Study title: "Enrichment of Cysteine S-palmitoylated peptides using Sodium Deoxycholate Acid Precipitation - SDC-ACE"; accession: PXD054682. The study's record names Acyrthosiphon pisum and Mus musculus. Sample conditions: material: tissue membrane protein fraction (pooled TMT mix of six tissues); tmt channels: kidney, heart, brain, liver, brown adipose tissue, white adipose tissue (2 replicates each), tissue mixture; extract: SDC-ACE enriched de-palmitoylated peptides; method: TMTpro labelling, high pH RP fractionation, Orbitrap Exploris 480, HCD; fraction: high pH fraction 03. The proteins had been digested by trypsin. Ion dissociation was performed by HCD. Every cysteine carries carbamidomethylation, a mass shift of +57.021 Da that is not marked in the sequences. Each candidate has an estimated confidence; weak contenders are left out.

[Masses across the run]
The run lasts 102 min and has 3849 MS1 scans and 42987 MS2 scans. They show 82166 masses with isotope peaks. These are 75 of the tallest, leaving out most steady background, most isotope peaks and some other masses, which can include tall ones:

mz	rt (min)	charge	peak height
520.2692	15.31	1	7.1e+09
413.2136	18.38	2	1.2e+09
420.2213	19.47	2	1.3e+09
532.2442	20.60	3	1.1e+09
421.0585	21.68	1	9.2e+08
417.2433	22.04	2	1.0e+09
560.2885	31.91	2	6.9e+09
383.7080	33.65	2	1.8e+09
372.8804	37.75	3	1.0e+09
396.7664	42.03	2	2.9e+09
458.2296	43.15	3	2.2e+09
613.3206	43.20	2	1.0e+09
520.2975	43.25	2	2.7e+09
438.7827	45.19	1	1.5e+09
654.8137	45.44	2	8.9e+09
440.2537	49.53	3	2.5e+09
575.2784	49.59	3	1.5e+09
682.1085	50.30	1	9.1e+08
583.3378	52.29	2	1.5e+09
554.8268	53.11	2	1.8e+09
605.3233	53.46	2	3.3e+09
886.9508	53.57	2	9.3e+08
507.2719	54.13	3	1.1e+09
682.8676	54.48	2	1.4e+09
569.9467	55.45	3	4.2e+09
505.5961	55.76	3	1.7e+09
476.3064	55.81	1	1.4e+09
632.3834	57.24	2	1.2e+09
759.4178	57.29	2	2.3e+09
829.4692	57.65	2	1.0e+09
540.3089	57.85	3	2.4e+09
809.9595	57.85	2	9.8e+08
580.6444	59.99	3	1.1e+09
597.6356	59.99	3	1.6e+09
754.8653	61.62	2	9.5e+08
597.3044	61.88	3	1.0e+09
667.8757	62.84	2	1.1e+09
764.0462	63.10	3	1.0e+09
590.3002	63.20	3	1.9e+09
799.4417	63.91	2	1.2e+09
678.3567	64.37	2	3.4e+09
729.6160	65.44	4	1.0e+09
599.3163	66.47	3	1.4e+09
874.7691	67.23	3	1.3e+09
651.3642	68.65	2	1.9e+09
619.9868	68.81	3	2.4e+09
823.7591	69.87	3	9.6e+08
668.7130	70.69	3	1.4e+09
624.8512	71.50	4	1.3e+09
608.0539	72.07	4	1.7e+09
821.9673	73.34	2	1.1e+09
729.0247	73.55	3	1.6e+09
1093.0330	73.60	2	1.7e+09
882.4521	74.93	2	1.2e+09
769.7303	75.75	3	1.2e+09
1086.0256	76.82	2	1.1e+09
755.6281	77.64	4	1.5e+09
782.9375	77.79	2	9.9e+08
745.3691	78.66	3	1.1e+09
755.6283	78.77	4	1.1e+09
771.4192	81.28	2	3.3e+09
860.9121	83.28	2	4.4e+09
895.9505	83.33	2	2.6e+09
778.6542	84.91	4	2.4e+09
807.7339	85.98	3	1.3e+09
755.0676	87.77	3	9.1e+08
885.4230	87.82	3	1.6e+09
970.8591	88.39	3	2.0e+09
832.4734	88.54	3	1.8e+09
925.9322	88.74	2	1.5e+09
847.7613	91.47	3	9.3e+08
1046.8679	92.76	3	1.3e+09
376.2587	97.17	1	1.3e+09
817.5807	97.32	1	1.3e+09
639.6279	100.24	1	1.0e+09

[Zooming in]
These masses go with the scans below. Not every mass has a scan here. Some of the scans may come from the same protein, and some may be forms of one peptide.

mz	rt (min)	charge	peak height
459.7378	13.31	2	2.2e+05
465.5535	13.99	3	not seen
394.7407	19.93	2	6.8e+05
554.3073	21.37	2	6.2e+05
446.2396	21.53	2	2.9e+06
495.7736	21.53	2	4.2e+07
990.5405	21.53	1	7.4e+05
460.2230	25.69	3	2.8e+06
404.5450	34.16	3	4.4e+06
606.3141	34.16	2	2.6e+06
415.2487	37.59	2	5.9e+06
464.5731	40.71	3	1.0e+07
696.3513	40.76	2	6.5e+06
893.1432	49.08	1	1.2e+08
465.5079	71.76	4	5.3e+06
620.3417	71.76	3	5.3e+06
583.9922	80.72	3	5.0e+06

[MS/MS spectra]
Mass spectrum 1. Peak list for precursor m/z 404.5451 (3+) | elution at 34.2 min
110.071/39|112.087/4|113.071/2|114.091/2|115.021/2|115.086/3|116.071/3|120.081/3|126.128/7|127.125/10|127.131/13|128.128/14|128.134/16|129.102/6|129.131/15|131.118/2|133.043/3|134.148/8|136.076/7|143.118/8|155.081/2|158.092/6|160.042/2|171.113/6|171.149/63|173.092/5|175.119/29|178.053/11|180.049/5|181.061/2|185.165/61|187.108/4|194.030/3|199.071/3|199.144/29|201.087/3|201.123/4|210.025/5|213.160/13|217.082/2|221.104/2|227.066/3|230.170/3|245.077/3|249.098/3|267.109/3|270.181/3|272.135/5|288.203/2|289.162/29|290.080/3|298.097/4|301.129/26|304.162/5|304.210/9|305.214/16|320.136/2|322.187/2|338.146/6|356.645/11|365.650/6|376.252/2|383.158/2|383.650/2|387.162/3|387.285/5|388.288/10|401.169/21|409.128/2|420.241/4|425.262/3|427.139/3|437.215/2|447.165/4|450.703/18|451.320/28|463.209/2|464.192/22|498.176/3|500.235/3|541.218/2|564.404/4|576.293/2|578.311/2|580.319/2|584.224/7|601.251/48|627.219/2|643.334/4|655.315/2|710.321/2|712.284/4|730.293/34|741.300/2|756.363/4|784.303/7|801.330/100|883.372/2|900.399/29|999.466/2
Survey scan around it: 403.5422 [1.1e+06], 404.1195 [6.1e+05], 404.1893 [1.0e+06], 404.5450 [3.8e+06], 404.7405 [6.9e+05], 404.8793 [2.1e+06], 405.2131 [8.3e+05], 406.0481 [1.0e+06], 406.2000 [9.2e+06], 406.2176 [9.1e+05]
Fragment matches:
mz,ion
110.071,immonium H
112.087,immonium R-NH3
133.043,immonium C(cam)
143.118,internal VA-CO
158.092,y1-NH3
171.113,internal VA
171.149,internal VV-CO
173.092,internal AE-CO
175.119,y1
185.165,a2
199.144,internal VV
201.087,internal AE
213.160,b2
249.098,internal EH-H2O
267.109,internal EH
270.181,internal VVA
290.080,internal CE
298.097,internal HC
301.129,y4 2+
304.162,y2
320.136,internal AEH-H2O
338.146,internal AEH
356.645,y5-H2O 2+
365.650,y5 2+
401.169,y6 2+
409.128,internal EHC-H2O
427.139,internal EHC
437.215,internal VAEH
447.165,y3-NH3
450.703,y7 2+
464.192,y3
498.176,internal AEHC
500.235,y8 2+
584.224,y4-NH3
601.251,y4
712.284,y5-H2O
730.293,y5
784.303,y6-NH3
801.330,y6
883.372,y7-NH3
900.399,y7
999.466,y8
Assignment: LVVVAEHCER (very strong)
Protein: TBC domain-containing protein kinase-like protein (Tbck, Q8BM85)

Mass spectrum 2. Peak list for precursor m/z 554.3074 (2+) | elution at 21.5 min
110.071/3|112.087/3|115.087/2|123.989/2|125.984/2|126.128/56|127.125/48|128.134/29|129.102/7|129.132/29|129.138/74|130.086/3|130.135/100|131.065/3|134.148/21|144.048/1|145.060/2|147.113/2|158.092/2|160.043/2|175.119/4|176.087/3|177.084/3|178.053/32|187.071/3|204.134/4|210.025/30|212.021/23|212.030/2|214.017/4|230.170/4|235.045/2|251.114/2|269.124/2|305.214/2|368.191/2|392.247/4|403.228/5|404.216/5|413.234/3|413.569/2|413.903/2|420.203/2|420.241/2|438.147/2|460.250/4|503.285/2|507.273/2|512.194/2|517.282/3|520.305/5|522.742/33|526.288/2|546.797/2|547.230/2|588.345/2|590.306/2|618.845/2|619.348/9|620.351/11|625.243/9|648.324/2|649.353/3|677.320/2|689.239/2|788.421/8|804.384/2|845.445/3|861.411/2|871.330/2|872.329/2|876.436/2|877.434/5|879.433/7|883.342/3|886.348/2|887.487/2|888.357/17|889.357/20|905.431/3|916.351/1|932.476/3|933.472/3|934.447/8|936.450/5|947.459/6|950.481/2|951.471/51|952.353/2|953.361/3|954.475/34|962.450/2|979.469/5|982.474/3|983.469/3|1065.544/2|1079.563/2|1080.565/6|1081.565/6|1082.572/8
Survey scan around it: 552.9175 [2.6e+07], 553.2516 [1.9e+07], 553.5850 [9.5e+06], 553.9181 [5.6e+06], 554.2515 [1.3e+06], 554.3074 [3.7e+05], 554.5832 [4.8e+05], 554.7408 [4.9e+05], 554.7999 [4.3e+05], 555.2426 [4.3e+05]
Fragment matches: no assignments
Assignment: unknown

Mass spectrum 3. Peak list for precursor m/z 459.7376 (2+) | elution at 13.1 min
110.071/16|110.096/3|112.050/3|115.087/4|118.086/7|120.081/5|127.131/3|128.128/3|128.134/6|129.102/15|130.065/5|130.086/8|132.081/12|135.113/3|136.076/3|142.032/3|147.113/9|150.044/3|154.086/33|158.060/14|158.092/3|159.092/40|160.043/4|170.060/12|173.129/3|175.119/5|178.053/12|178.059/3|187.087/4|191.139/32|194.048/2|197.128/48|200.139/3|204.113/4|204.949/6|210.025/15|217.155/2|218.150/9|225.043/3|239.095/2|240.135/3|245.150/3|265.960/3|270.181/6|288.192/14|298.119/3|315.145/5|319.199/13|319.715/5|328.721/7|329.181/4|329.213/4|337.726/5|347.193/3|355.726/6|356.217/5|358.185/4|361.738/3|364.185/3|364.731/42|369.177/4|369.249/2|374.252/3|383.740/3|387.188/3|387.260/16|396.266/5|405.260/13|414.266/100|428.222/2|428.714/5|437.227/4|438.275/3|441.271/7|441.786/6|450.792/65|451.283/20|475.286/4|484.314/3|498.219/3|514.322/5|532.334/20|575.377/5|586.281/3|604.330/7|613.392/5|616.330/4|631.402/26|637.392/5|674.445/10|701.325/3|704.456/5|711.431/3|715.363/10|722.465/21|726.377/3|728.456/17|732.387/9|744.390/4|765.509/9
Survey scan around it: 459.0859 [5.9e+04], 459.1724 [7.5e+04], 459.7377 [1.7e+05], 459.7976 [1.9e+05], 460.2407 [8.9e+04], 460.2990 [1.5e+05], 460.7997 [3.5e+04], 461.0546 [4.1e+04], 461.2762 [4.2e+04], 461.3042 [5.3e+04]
Fragment matches:
mz,ion
129.102,y1-H2O
130.086,y1-NH3
147.113,y1
159.092,immonium W
200.139,y2-H2O
218.150,y2
298.119,b2-NH3
315.145,b2
329.181,y3-H2O
347.193,y3
358.185,y6-NH3 2+
475.286,y4
604.330,y5
701.325,b5
715.363,y6-NH3
732.387,y6
Assignment: WQEKEAK (strong)
Protein: Indolethylamine N-methyltransferase (Inmt, P40936)

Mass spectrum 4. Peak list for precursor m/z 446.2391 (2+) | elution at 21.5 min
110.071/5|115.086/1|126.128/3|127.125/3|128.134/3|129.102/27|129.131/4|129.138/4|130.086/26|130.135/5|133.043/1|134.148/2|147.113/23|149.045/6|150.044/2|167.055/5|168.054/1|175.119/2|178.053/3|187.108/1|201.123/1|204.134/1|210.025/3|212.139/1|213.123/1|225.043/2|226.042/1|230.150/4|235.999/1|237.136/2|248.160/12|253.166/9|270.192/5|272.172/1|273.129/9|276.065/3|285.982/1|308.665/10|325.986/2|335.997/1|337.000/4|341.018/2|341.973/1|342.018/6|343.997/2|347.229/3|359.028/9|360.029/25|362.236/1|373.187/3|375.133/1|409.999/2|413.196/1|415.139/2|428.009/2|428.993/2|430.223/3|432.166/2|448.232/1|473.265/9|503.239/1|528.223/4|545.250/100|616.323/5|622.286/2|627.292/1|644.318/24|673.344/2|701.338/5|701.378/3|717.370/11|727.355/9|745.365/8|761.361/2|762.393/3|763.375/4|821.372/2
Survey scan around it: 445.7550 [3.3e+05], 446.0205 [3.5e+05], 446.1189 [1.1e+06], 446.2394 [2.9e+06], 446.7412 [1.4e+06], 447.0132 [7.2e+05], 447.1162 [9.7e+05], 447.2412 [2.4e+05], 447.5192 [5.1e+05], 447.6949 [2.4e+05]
Fragment matches:
mz,ion
129.102,y1-H2O
130.086,y1-NH3
133.043,immonium C(cam)
147.113,y1
201.123,internal VT
230.150,y2-H2O
248.160,y2
253.166,b2-NH3
270.192,b2
273.129,b4 2+
276.065,internal CD
347.229,y3
373.187,b6 2+
375.133,internal CDV
413.196,b3-NH3
430.223,b3
432.166,internal RCD
528.223,b4-NH3
545.250,b4
616.323,a5
622.286,y5
627.292,b5-NH3
644.318,b5
717.370,a6
727.355,b6-H2O
745.365,b6
761.361,y6-NH3
Assignment: LRCDVTK (very strong)
Protein: Indolethylamine N-methyltransferase (Inmt, P40936)

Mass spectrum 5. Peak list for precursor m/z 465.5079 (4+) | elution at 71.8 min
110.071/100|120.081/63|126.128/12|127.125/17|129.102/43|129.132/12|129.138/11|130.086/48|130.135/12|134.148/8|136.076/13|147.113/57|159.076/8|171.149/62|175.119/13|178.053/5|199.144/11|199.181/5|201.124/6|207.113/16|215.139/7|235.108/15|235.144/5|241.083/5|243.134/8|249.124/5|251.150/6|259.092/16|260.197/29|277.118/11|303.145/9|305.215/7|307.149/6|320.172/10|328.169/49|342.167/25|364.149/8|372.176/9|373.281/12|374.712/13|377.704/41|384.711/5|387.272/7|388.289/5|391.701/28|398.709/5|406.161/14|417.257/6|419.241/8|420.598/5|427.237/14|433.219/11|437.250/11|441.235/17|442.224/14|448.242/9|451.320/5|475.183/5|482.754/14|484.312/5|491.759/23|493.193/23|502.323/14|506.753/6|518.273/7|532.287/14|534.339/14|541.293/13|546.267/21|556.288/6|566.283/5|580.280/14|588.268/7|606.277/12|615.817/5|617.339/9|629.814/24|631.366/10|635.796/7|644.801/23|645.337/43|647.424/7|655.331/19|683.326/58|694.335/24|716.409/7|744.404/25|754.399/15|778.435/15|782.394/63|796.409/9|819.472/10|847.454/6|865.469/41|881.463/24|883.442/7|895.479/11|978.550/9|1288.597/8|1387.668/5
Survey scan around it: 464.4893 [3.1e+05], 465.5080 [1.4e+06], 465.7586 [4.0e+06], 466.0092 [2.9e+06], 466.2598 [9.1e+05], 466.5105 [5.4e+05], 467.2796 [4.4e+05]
Fragment matches:
mz,ion
110.071,immonium H
120.081,immonium F
129.102,y1-H2O
130.086,y1-NH3
136.076,immonium Y
147.113,y1
171.149,a2
199.144,b2
260.197,y2
364.149,internal SFE
372.176,internal EEL
373.281,y3
406.161,internal FEE
419.241,internal VYR
441.235,b7 2+
484.312,y4-H2O
493.193,internal SFEE
502.323,y4
532.287,b9-H2O 2+
541.293,b9 2+
546.267,internal YRPE
631.366,y5
716.409,a6
744.404,b6
778.435,y6
847.454,y7-H2O
865.469,y7
881.463,b7
978.550,y8
Assignment: VVYRPEHISFEELLK (very strong)
Protein: Mitochondrial peptide methionine sulfoxide reductase (Msra, Q9D6Y7)

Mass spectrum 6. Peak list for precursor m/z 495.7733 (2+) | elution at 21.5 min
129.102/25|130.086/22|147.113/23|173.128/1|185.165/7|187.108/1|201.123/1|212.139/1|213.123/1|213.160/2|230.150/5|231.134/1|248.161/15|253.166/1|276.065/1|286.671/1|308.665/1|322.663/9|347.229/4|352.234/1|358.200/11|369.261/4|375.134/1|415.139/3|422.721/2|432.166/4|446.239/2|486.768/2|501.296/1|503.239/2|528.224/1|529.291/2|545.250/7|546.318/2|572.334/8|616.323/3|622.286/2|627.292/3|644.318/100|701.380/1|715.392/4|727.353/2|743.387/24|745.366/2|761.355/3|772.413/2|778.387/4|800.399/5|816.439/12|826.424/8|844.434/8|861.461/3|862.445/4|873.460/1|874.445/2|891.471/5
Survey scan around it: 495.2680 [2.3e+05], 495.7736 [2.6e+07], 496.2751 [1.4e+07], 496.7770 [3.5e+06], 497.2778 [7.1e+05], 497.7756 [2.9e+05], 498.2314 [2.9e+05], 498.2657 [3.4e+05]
Compared with scan 4, this peptide measures about 99.07 Da heavier. The two peak together, so the shorter may have broken off the longer in the ion source. Recurring here: scan 4's y1, y2, y3 and y5. Moved by the same mass, divided by the ion's charge: that scan's b2 to 369.261 (b3 here), b3 to 529.291 (b4 here), b4 to 644.318 (b5 here), b4 2+ to 322.663 (b5 2+ here), b5 to 743.387 (b6 here).
Fragment matches:
mz,ion
129.102,y1-H2O
130.086,y1-NH3
147.113,y1
173.128,internal VT-CO
185.165,a2
201.123,internal VT
213.160,b2
230.150,y2-H2O
231.134,y2-NH3
248.161,y2
276.065,internal CD
322.663,b5 2+
347.229,y3
352.234,b3-NH3
369.261,b3
375.134,internal CDV
422.721,b7 2+
432.166,internal RCD
446.239,y7 2+
486.768,precursor-H2O 2+
501.296,a4
529.291,b4
545.250,internal LRCD
616.323,a5
622.286,y5
627.292,b5-NH3
644.318,b5
715.392,a6
743.387,b6
761.355,y6-NH3
778.387,y6
816.439,a7
826.424,b7-H2O
844.434,b7
873.460,y7-H2O
874.445,y7-NH3
891.471,y7
Assignment: VLRCDVTK (very strong)
Protein: Indolethylamine N-methyltransferase (Inmt, P40936)

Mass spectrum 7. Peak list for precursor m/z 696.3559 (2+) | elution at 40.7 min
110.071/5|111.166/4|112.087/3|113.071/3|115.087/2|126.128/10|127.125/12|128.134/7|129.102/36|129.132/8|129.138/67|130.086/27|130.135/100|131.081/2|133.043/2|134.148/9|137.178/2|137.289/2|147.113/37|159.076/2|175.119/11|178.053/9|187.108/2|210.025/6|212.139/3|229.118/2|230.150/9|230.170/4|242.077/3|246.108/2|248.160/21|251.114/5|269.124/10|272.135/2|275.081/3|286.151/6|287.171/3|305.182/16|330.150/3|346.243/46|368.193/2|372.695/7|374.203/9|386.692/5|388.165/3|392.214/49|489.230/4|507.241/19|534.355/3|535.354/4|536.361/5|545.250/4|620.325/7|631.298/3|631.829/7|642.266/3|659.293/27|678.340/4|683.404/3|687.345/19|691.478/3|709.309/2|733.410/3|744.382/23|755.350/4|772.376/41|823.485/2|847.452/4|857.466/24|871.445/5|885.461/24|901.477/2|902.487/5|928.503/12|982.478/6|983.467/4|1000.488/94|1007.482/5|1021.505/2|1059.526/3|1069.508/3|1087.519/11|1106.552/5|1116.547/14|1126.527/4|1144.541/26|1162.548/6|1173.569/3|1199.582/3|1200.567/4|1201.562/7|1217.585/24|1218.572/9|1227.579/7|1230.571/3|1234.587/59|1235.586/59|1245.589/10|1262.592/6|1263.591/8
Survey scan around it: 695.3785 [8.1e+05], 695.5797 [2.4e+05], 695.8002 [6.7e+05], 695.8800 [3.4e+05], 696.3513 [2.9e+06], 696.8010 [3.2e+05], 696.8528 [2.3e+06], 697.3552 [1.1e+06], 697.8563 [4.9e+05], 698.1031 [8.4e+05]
Fragment matches:
mz,ion
112.087,immonium R-NH3
129.102,y1-H2O
130.086,y1-NH3
131.081,internal GT-CO
133.043,immonium C(cam)
147.113,y1
159.076,internal GT
229.118,internal ID
230.150,y2-H2O
246.108,internal SGT
248.160,y2
269.124,b2-NH3
275.081,internal CN
286.151,b2
287.171,y3-H2O
305.182,y3
368.193,b3-NH3
374.203,y4-H2O
386.692,b6 2+
388.165,internal CNL
392.214,y4
489.230,y5-H2O
507.241,y5
545.250,b4
620.325,y6
631.298,a5
631.829,y11 2+
642.266,b5-NH3
659.293,b5
687.345,precursor-H2O 2+
733.410,y7
744.382,a6
755.350,b6-NH3
772.376,b6
847.452,y8
857.466,a7
885.461,b7
982.478,b8-H2O
983.467,b8-NH3
1000.488,b8
1007.482,y9
1059.526,a9
1069.508,b9-H2O
1087.519,b9
1106.552,y10
1116.547,a10
1126.527,b10-H2O
1144.541,b10
1227.579,b11-H2O
1245.589,b11
Assignment: ERVCNLIDSGTK (strong)
Protein: Methylmalonate-semialdehyde/malonate-semialdehyde dehydrogenase [acylating], mitochondrial (Aldh6a1, Q9EQ20)

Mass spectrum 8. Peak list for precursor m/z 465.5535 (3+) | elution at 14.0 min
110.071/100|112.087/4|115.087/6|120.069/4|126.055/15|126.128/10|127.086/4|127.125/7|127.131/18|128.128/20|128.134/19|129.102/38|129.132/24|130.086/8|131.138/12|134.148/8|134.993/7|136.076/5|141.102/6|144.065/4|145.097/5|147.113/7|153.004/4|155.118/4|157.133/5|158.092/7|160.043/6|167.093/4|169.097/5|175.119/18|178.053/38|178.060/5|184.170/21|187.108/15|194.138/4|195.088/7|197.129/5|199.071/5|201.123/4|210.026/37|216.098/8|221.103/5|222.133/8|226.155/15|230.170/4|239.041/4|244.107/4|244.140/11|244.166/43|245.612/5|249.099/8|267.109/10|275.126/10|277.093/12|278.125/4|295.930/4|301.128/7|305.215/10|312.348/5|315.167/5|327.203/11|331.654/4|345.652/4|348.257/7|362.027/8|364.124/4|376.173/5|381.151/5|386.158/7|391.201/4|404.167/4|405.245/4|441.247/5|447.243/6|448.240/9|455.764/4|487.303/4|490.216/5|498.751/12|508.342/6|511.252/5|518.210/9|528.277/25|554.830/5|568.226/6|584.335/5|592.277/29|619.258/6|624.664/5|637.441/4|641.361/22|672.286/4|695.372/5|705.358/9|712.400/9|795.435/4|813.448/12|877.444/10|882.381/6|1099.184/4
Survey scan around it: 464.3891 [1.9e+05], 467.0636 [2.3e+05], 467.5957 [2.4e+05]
Fragment matches:
mz,ion
110.071,immonium H
129.102,y1-H2O
130.086,y1-NH3
147.113,y1
216.098,a2
226.155,y2-H2O
244.166,y2
301.128,b5-H2O 2+
315.167,internal LSN
327.203,y3-CH4SO
345.652,b6 2+
364.124,b3-NH3
376.173,internal HHT
381.151,b3
386.158,internal EHH-H2O
391.201,y3
404.167,internal EHH
441.247,y4-CH4SO
490.216,a4
498.751,y9-H2O 2+
518.210,b4
528.277,y5-CH4SO
592.277,y5
619.258,b5
641.361,y6-CH4SO
672.286,b6-H2O
705.358,y6
712.400,y7-CH4SO
813.448,y8-CH4SO
877.444,y8
Assignment: NEHHTALSNM(ox)PK (very strong)
Protein: Leucyl-cystinyl aminopeptidase (Lnpep, Q8C129)

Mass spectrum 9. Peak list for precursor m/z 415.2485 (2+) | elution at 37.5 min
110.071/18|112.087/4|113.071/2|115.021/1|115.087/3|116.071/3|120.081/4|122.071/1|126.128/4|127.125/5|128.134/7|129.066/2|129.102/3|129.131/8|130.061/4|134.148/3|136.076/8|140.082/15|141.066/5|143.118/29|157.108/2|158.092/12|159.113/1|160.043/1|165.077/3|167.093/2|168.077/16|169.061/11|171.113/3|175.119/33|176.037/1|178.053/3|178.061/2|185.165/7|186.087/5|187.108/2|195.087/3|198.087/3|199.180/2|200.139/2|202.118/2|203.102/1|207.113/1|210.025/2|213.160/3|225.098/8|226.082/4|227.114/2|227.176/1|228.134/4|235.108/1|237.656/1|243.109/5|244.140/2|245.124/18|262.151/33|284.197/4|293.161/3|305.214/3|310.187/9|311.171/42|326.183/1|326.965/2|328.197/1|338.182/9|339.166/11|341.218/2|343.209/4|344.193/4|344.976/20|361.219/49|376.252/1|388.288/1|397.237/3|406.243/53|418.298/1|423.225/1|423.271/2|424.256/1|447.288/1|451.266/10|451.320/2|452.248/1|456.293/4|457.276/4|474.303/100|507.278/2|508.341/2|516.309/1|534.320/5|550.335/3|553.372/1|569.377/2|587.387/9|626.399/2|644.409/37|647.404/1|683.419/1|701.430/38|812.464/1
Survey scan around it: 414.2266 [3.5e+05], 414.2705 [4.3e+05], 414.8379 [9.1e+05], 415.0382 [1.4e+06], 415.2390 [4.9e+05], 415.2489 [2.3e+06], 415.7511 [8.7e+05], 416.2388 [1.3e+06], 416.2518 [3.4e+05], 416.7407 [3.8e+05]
Fragment matches:
mz,ion
112.087,immonium R-NH3
143.118,internal GI-CO
157.108,y1-H2O
158.092,a2
159.113,internal VS-CO
168.077,b2-H2O
169.061,b2-NH3
171.113,internal GI
175.119,y1
185.165,internal LV-CO
186.087,b2
187.108,internal VS
199.180,internal IL-CO
213.160,internal LV
225.098,b3-H2O
226.082,b3-NH3
227.176,internal IL
228.134,internal GGI
237.656,y4 2+
243.109,b3
244.140,y2-H2O
245.124,y2-NH3
262.151,y2
284.197,internal GIL
338.182,b4-H2O
339.166,b4-NH3
341.218,internal GGIL
343.209,y3-H2O
344.193,y3-NH3
361.219,y3
406.243,precursor-H2O 2+
451.266,b5-H2O
452.248,b5-NH3
456.293,y4-H2O
457.276,y4-NH3
474.303,y4
550.335,b6-H2O
569.377,y5-H2O
587.387,y5
626.399,y6-H2O
644.409,y6
683.419,y7-H2O
701.430,y7
Assignment: QGGILVSR (very strong)
Protein: CMRF35-like molecule 9 (Cd300lg, Q1ERP8)

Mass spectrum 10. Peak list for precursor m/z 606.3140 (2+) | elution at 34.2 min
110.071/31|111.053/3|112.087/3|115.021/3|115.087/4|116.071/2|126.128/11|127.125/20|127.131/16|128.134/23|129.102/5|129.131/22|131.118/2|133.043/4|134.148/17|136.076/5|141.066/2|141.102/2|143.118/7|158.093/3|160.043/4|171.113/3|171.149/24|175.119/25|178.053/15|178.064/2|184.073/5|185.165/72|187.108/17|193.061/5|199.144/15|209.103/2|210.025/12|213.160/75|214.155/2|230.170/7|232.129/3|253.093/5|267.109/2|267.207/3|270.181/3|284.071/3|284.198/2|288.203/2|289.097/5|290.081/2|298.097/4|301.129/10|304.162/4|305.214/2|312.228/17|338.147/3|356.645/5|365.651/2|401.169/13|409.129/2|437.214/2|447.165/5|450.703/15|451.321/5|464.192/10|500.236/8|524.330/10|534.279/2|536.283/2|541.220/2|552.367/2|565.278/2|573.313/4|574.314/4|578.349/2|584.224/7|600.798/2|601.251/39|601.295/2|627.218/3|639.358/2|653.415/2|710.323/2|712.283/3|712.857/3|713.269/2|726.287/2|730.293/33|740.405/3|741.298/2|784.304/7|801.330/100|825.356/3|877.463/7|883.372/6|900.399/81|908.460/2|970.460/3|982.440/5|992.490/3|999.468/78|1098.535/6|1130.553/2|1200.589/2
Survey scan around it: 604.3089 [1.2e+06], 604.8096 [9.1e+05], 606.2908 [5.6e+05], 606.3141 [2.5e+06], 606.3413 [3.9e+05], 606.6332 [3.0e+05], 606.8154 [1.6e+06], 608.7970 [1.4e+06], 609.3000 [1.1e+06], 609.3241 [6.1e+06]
The same neutral mass as scan 1, in a different charge state and at about the same time. Recurring here: that scan's y5, y5 2+, y6, y6 2+, y7, y7 2+, y8 and y8 2+.
Fragment matches:
mz,ion
110.071,immonium H
112.087,immonium R-NH3
133.043,immonium C(cam)
143.118,internal VA-CO
158.093,y1-NH3
171.113,internal VA
171.149,internal VV-CO
175.119,y1
185.165,a2
199.144,internal VV
213.160,b2
267.109,internal EH
270.181,internal VVA
290.081,internal CE
298.097,internal HC
304.162,y2
312.228,b3
338.147,internal AEH
356.645,y5-H2O 2+
365.651,y5 2+
401.169,y6 2+
437.214,internal VAEH
447.165,y3-NH3
450.703,y7 2+
464.192,y3
500.236,y8 2+
584.224,y4-NH3
601.251,y4
712.283,y5-H2O
713.269,y5-NH3
730.293,y5
784.304,y6-NH3
801.330,y6
883.372,y7-NH3
900.399,y7
908.460,b8
982.440,y8-NH3
999.468,y8
1098.535,y9
Assignment: LVVVAEHCER (very strong)
Protein: TBC domain-containing protein kinase-like protein (Tbck, Q8BM85)

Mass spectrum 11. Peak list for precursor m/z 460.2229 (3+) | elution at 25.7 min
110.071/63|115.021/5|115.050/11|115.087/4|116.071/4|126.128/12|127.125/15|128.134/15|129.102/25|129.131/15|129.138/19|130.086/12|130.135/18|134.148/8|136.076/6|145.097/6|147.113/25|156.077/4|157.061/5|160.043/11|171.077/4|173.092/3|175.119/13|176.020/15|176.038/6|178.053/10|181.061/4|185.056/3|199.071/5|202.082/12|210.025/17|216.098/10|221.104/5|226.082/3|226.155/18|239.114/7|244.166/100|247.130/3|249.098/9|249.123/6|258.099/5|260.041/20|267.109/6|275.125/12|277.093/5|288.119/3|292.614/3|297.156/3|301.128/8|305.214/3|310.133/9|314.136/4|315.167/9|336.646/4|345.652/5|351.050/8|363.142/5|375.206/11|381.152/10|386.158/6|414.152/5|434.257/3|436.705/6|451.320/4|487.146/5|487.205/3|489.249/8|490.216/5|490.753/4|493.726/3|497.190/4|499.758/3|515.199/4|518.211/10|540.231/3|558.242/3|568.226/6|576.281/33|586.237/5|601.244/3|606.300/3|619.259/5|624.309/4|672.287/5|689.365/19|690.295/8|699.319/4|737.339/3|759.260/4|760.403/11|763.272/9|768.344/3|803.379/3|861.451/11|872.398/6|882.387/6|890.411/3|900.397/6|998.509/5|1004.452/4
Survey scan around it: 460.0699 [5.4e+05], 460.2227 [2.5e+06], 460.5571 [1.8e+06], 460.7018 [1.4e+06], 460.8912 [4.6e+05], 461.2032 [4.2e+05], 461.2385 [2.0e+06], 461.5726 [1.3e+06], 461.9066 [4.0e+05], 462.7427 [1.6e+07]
Against scan 8, the neutral mass is about 15.99 Da lighter. Shared peaks include that scan's b3, b4, b5, b6 2+, y1 and y2. Moved by the same mass: that scan's y3 to 375.206, y5 to 576.281, y6 to 689.365, y8 to 861.451.
Fragment matches:
mz,ion
110.071,immonium H
129.102,y1-H2O
130.086,y1-NH3
145.097,internal TA-CO
147.113,y1
173.092,internal TA
202.082,internal SN
216.098,a2
221.104,internal HT-H2O
226.082,b2-H2O
226.155,y2-H2O
239.114,internal HT
244.166,y2
247.130,internal HH-CO
249.098,internal EH-H2O
267.109,internal EH
275.125,internal HH
297.156,internal LSN-H2O
301.128,b5-H2O 2+
310.133,b5 2+
315.167,internal LSN
336.646,b6-H2O 2+
345.652,b6 2+
363.142,b3-H2O
375.206,y3
381.152,b3
436.705,b8-H2O 2+
489.249,y4
490.216,a4
490.753,y9-H2O 2+
493.726,b9-H2O 2+
499.758,y9 2+
518.211,b4
576.281,y5
601.244,b5-H2O
619.259,b5
672.287,b6-H2O
689.365,y6
690.295,b6
760.403,y7
803.379,b7
861.451,y8
872.398,b8-H2O
890.411,b8
998.509,y9
1004.452,b9
Assignment: NEHHTALSNMPK (very strong)
Protein: Leucyl-cystinyl aminopeptidase (Lnpep, Q8C129)

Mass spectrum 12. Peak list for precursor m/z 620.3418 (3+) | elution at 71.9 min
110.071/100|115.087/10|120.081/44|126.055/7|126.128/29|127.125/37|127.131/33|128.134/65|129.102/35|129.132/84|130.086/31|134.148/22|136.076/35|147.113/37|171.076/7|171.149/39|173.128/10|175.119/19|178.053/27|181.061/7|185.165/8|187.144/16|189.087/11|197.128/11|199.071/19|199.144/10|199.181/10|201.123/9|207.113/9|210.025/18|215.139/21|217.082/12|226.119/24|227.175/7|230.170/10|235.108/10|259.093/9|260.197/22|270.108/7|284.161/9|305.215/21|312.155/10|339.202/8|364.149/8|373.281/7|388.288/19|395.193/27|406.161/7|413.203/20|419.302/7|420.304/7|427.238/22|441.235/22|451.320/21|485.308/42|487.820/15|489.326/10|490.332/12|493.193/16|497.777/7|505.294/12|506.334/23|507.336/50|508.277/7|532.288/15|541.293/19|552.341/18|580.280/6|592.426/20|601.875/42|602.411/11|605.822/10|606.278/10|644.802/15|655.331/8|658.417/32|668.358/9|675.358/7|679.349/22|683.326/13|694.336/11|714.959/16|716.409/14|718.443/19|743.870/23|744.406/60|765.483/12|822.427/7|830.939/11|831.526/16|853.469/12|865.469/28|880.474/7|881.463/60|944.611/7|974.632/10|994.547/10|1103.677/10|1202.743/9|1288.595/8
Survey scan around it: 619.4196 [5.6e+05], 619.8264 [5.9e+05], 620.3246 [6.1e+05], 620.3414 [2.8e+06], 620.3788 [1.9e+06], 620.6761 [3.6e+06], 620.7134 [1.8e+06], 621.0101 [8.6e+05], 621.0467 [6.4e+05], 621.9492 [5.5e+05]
The same neutral mass as scan 5, at another charge and at about the same time. The peaks in common include that scan's b6, b7, b7 2+, b9 2+, y1, y2, y3 and y7.
Fragment matches:
mz,ion
110.071,immonium H
120.081,immonium F
129.102,y1-H2O
130.086,y1-NH3
136.076,immonium Y
147.113,y1
171.149,a2
187.144,y3 2+
199.144,b2
260.197,y2
364.149,internal SFE
373.281,y3
406.161,internal FEE
441.235,b7 2+
493.193,internal SFEE
497.777,b8 2+
532.288,b9-H2O 2+
541.293,b9 2+
605.822,b10-H2O 2+
679.349,b11 2+
716.409,a6
743.870,b12 2+
744.406,b6
822.427,y13-NH3 2+
830.939,y13 2+
853.469,a7
865.469,y7
880.474,y14 2+
881.463,b7
994.547,b8
Assignment: VVYRPEHISFEELLK (very strong)
Protein: Mitochondrial peptide methionine sulfoxide reductase (Msra, Q9D6Y7)

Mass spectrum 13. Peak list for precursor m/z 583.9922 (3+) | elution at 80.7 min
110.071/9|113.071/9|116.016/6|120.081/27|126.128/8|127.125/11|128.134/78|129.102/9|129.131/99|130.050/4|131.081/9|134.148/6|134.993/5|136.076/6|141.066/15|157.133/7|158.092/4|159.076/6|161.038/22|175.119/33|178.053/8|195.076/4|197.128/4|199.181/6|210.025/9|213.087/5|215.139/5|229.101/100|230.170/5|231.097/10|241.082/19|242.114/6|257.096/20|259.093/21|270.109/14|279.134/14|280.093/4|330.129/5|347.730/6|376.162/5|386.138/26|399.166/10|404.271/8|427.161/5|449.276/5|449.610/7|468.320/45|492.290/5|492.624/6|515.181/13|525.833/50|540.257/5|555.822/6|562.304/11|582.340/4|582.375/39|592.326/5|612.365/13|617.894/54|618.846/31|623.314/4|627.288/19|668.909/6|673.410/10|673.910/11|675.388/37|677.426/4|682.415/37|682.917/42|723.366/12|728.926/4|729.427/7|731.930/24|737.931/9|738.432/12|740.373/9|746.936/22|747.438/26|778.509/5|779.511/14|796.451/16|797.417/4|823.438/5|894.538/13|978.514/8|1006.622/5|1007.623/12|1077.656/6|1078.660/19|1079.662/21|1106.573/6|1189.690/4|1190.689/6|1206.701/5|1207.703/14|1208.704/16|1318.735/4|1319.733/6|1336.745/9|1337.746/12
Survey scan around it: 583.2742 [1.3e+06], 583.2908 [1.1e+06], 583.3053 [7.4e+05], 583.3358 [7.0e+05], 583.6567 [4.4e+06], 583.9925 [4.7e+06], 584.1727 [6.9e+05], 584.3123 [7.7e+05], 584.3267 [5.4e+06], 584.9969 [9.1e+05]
Fragment matches:
mz,ion
120.081,immonium F
131.081,a2
141.066,b2-H2O
158.092,y1-NH3
159.076,b2
175.119,y1
270.109,b3-H2O
562.304,y8 2+
582.340,y4
618.846,y9 2+
675.388,y10 2+
731.930,y11 2+
796.451,y12 2+
978.514,y7-NH3
1106.573,y8-NH3
Assignment: GTELLLQQERFFLR (very strong)
Protein: Leucyl-cystinyl aminopeptidase (Lnpep, Q8C129)

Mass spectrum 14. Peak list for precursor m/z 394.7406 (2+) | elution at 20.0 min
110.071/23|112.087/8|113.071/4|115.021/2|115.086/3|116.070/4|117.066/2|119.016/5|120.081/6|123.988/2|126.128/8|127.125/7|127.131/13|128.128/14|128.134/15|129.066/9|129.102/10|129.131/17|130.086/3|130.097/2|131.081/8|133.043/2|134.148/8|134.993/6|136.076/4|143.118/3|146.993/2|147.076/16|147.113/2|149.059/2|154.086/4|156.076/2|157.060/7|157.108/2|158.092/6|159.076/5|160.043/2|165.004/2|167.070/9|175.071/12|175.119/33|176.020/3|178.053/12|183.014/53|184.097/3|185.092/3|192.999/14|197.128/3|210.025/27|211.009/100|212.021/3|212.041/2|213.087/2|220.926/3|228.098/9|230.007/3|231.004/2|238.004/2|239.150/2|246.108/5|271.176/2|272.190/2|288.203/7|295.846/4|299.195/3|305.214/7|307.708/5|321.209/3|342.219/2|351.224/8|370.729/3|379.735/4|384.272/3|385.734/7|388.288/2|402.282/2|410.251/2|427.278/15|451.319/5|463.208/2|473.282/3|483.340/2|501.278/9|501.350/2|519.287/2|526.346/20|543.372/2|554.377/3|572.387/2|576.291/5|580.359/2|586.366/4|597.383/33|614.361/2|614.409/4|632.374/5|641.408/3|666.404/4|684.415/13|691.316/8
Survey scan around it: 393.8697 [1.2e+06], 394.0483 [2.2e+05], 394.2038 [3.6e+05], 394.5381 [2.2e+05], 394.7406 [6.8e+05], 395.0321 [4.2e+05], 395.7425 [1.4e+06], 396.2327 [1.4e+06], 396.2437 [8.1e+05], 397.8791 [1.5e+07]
Fragment matches:
mz,ion
112.087,immonium R-NH3
147.076,a2
157.060,b2-H2O
157.108,y1-H2O
158.092,y1-NH3
175.071,b2
175.119,y1
228.098,b3-H2O
246.108,b3
271.176,y2-NH3
272.190,y4 2+
288.203,y2
299.195,y5-NH3 2+
307.708,y5 2+
342.219,y6-H2O 2+
351.224,y6 2+
385.734,precursor-H2O 2+
427.278,y3-NH3
473.282,a5
501.278,b5
526.346,y4-NH3
543.372,y4
586.366,a6
597.383,y5-NH3
614.361,b6
614.409,y5
684.415,y6-NH3
Assignment: SSAVRLR (strong)
Protein: Vimentin (Vim, P20152)

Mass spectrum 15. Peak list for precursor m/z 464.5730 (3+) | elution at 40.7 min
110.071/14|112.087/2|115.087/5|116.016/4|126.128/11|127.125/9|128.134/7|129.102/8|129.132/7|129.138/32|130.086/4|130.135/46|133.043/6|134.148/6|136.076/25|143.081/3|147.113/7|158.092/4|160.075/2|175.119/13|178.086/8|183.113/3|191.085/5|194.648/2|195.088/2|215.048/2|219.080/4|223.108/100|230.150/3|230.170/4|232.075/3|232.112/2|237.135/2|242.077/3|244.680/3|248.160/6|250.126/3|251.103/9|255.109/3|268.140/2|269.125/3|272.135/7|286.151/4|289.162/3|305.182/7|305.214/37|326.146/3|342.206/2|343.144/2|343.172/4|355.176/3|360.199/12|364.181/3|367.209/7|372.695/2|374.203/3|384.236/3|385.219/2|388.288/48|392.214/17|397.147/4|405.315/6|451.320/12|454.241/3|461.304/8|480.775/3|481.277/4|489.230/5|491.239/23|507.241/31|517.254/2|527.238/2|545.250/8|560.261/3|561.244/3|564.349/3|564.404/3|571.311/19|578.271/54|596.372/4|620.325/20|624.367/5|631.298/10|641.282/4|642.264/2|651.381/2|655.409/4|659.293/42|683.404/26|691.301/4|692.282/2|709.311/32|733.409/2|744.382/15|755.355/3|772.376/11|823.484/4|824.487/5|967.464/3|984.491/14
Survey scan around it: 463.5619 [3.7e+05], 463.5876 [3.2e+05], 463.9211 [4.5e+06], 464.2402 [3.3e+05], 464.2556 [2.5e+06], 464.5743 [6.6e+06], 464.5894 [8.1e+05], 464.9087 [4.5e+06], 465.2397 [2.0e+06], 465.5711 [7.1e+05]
The same neutral mass as scan 7, at another charge and at about the same time. The peaks in common include scan 7's b6, y1, y2, y3, y4, y5, y6 and y7.
Fragment matches:
mz,ion
112.087,immonium R-NH3
129.102,y1-H2O
130.086,y1-NH3
133.043,immonium C(cam)
147.113,y1
230.150,y2-H2O
248.160,y2
268.140,b2-H2O
269.125,b2-NH3
286.151,b2
305.182,y3
367.209,y7 2+
374.203,y4-H2O
385.219,b3
392.214,y4
489.230,y5-H2O
507.241,y5
517.254,a4
527.238,b4-H2O
545.250,b4
620.325,y6
631.298,a5
641.282,b5-H2O
642.264,b5-NH3
659.293,b5
733.409,y7
744.382,a6
755.355,b6-NH3
772.376,b6
Assignment: ERVCNLIDSGTK (strong)
Protein: Methylmalonate-semialdehyde/malonate-semialdehyde dehydrogenase [acylating], mitochondrial (Aldh6a1, Q9EQ20)

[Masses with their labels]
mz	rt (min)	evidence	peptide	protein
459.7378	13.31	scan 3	WQEKEAK	Inmt
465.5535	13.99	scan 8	NEHHTALSNM(ox)PK	Lnpep
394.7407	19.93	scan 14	SSAVRLR	Vim
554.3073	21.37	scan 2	unlabelled	-
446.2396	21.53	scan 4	LRCDVTK	Inmt
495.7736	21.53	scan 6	VLRCDVTK	Inmt
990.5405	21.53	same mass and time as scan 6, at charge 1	VLRCDVTK	Inmt
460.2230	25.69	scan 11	NEHHTALSNMPK	Lnpep
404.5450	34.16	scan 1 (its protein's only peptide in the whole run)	LVVVAEHCER	Tbck (rests on one peptide)
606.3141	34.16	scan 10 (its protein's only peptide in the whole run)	LVVVAEHCER	Tbck (rests on one peptide)
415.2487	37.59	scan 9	QGGILVSR	Cd300lg
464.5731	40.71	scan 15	ERVCNLIDSGTK	Aldh6a1
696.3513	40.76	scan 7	ERVCNLIDSGTK	Aldh6a1
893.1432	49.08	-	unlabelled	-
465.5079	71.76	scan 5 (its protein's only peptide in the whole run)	VVYRPEHISFEELLK	Msra (rests on one peptide)
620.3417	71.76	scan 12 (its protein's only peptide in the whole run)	VVYRPEHISFEELLK	Msra (rests on one peptide)
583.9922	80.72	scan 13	GTELLLQQERFFLR	Lnpep

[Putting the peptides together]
- Scans 3, 4 and 6: 3 peptides of Indolethylamine N-methyltransferase (Inmt, P40936). These scans cover residues 125-131 and 139-146 of its 264 residues.
- Scans 8, 11 and 13: 2 peptides of Leucyl-cystinyl aminopeptidase (Lnpep, Q8C129). These scans cover residues 322-333 and 625-638 of its 1025 residues.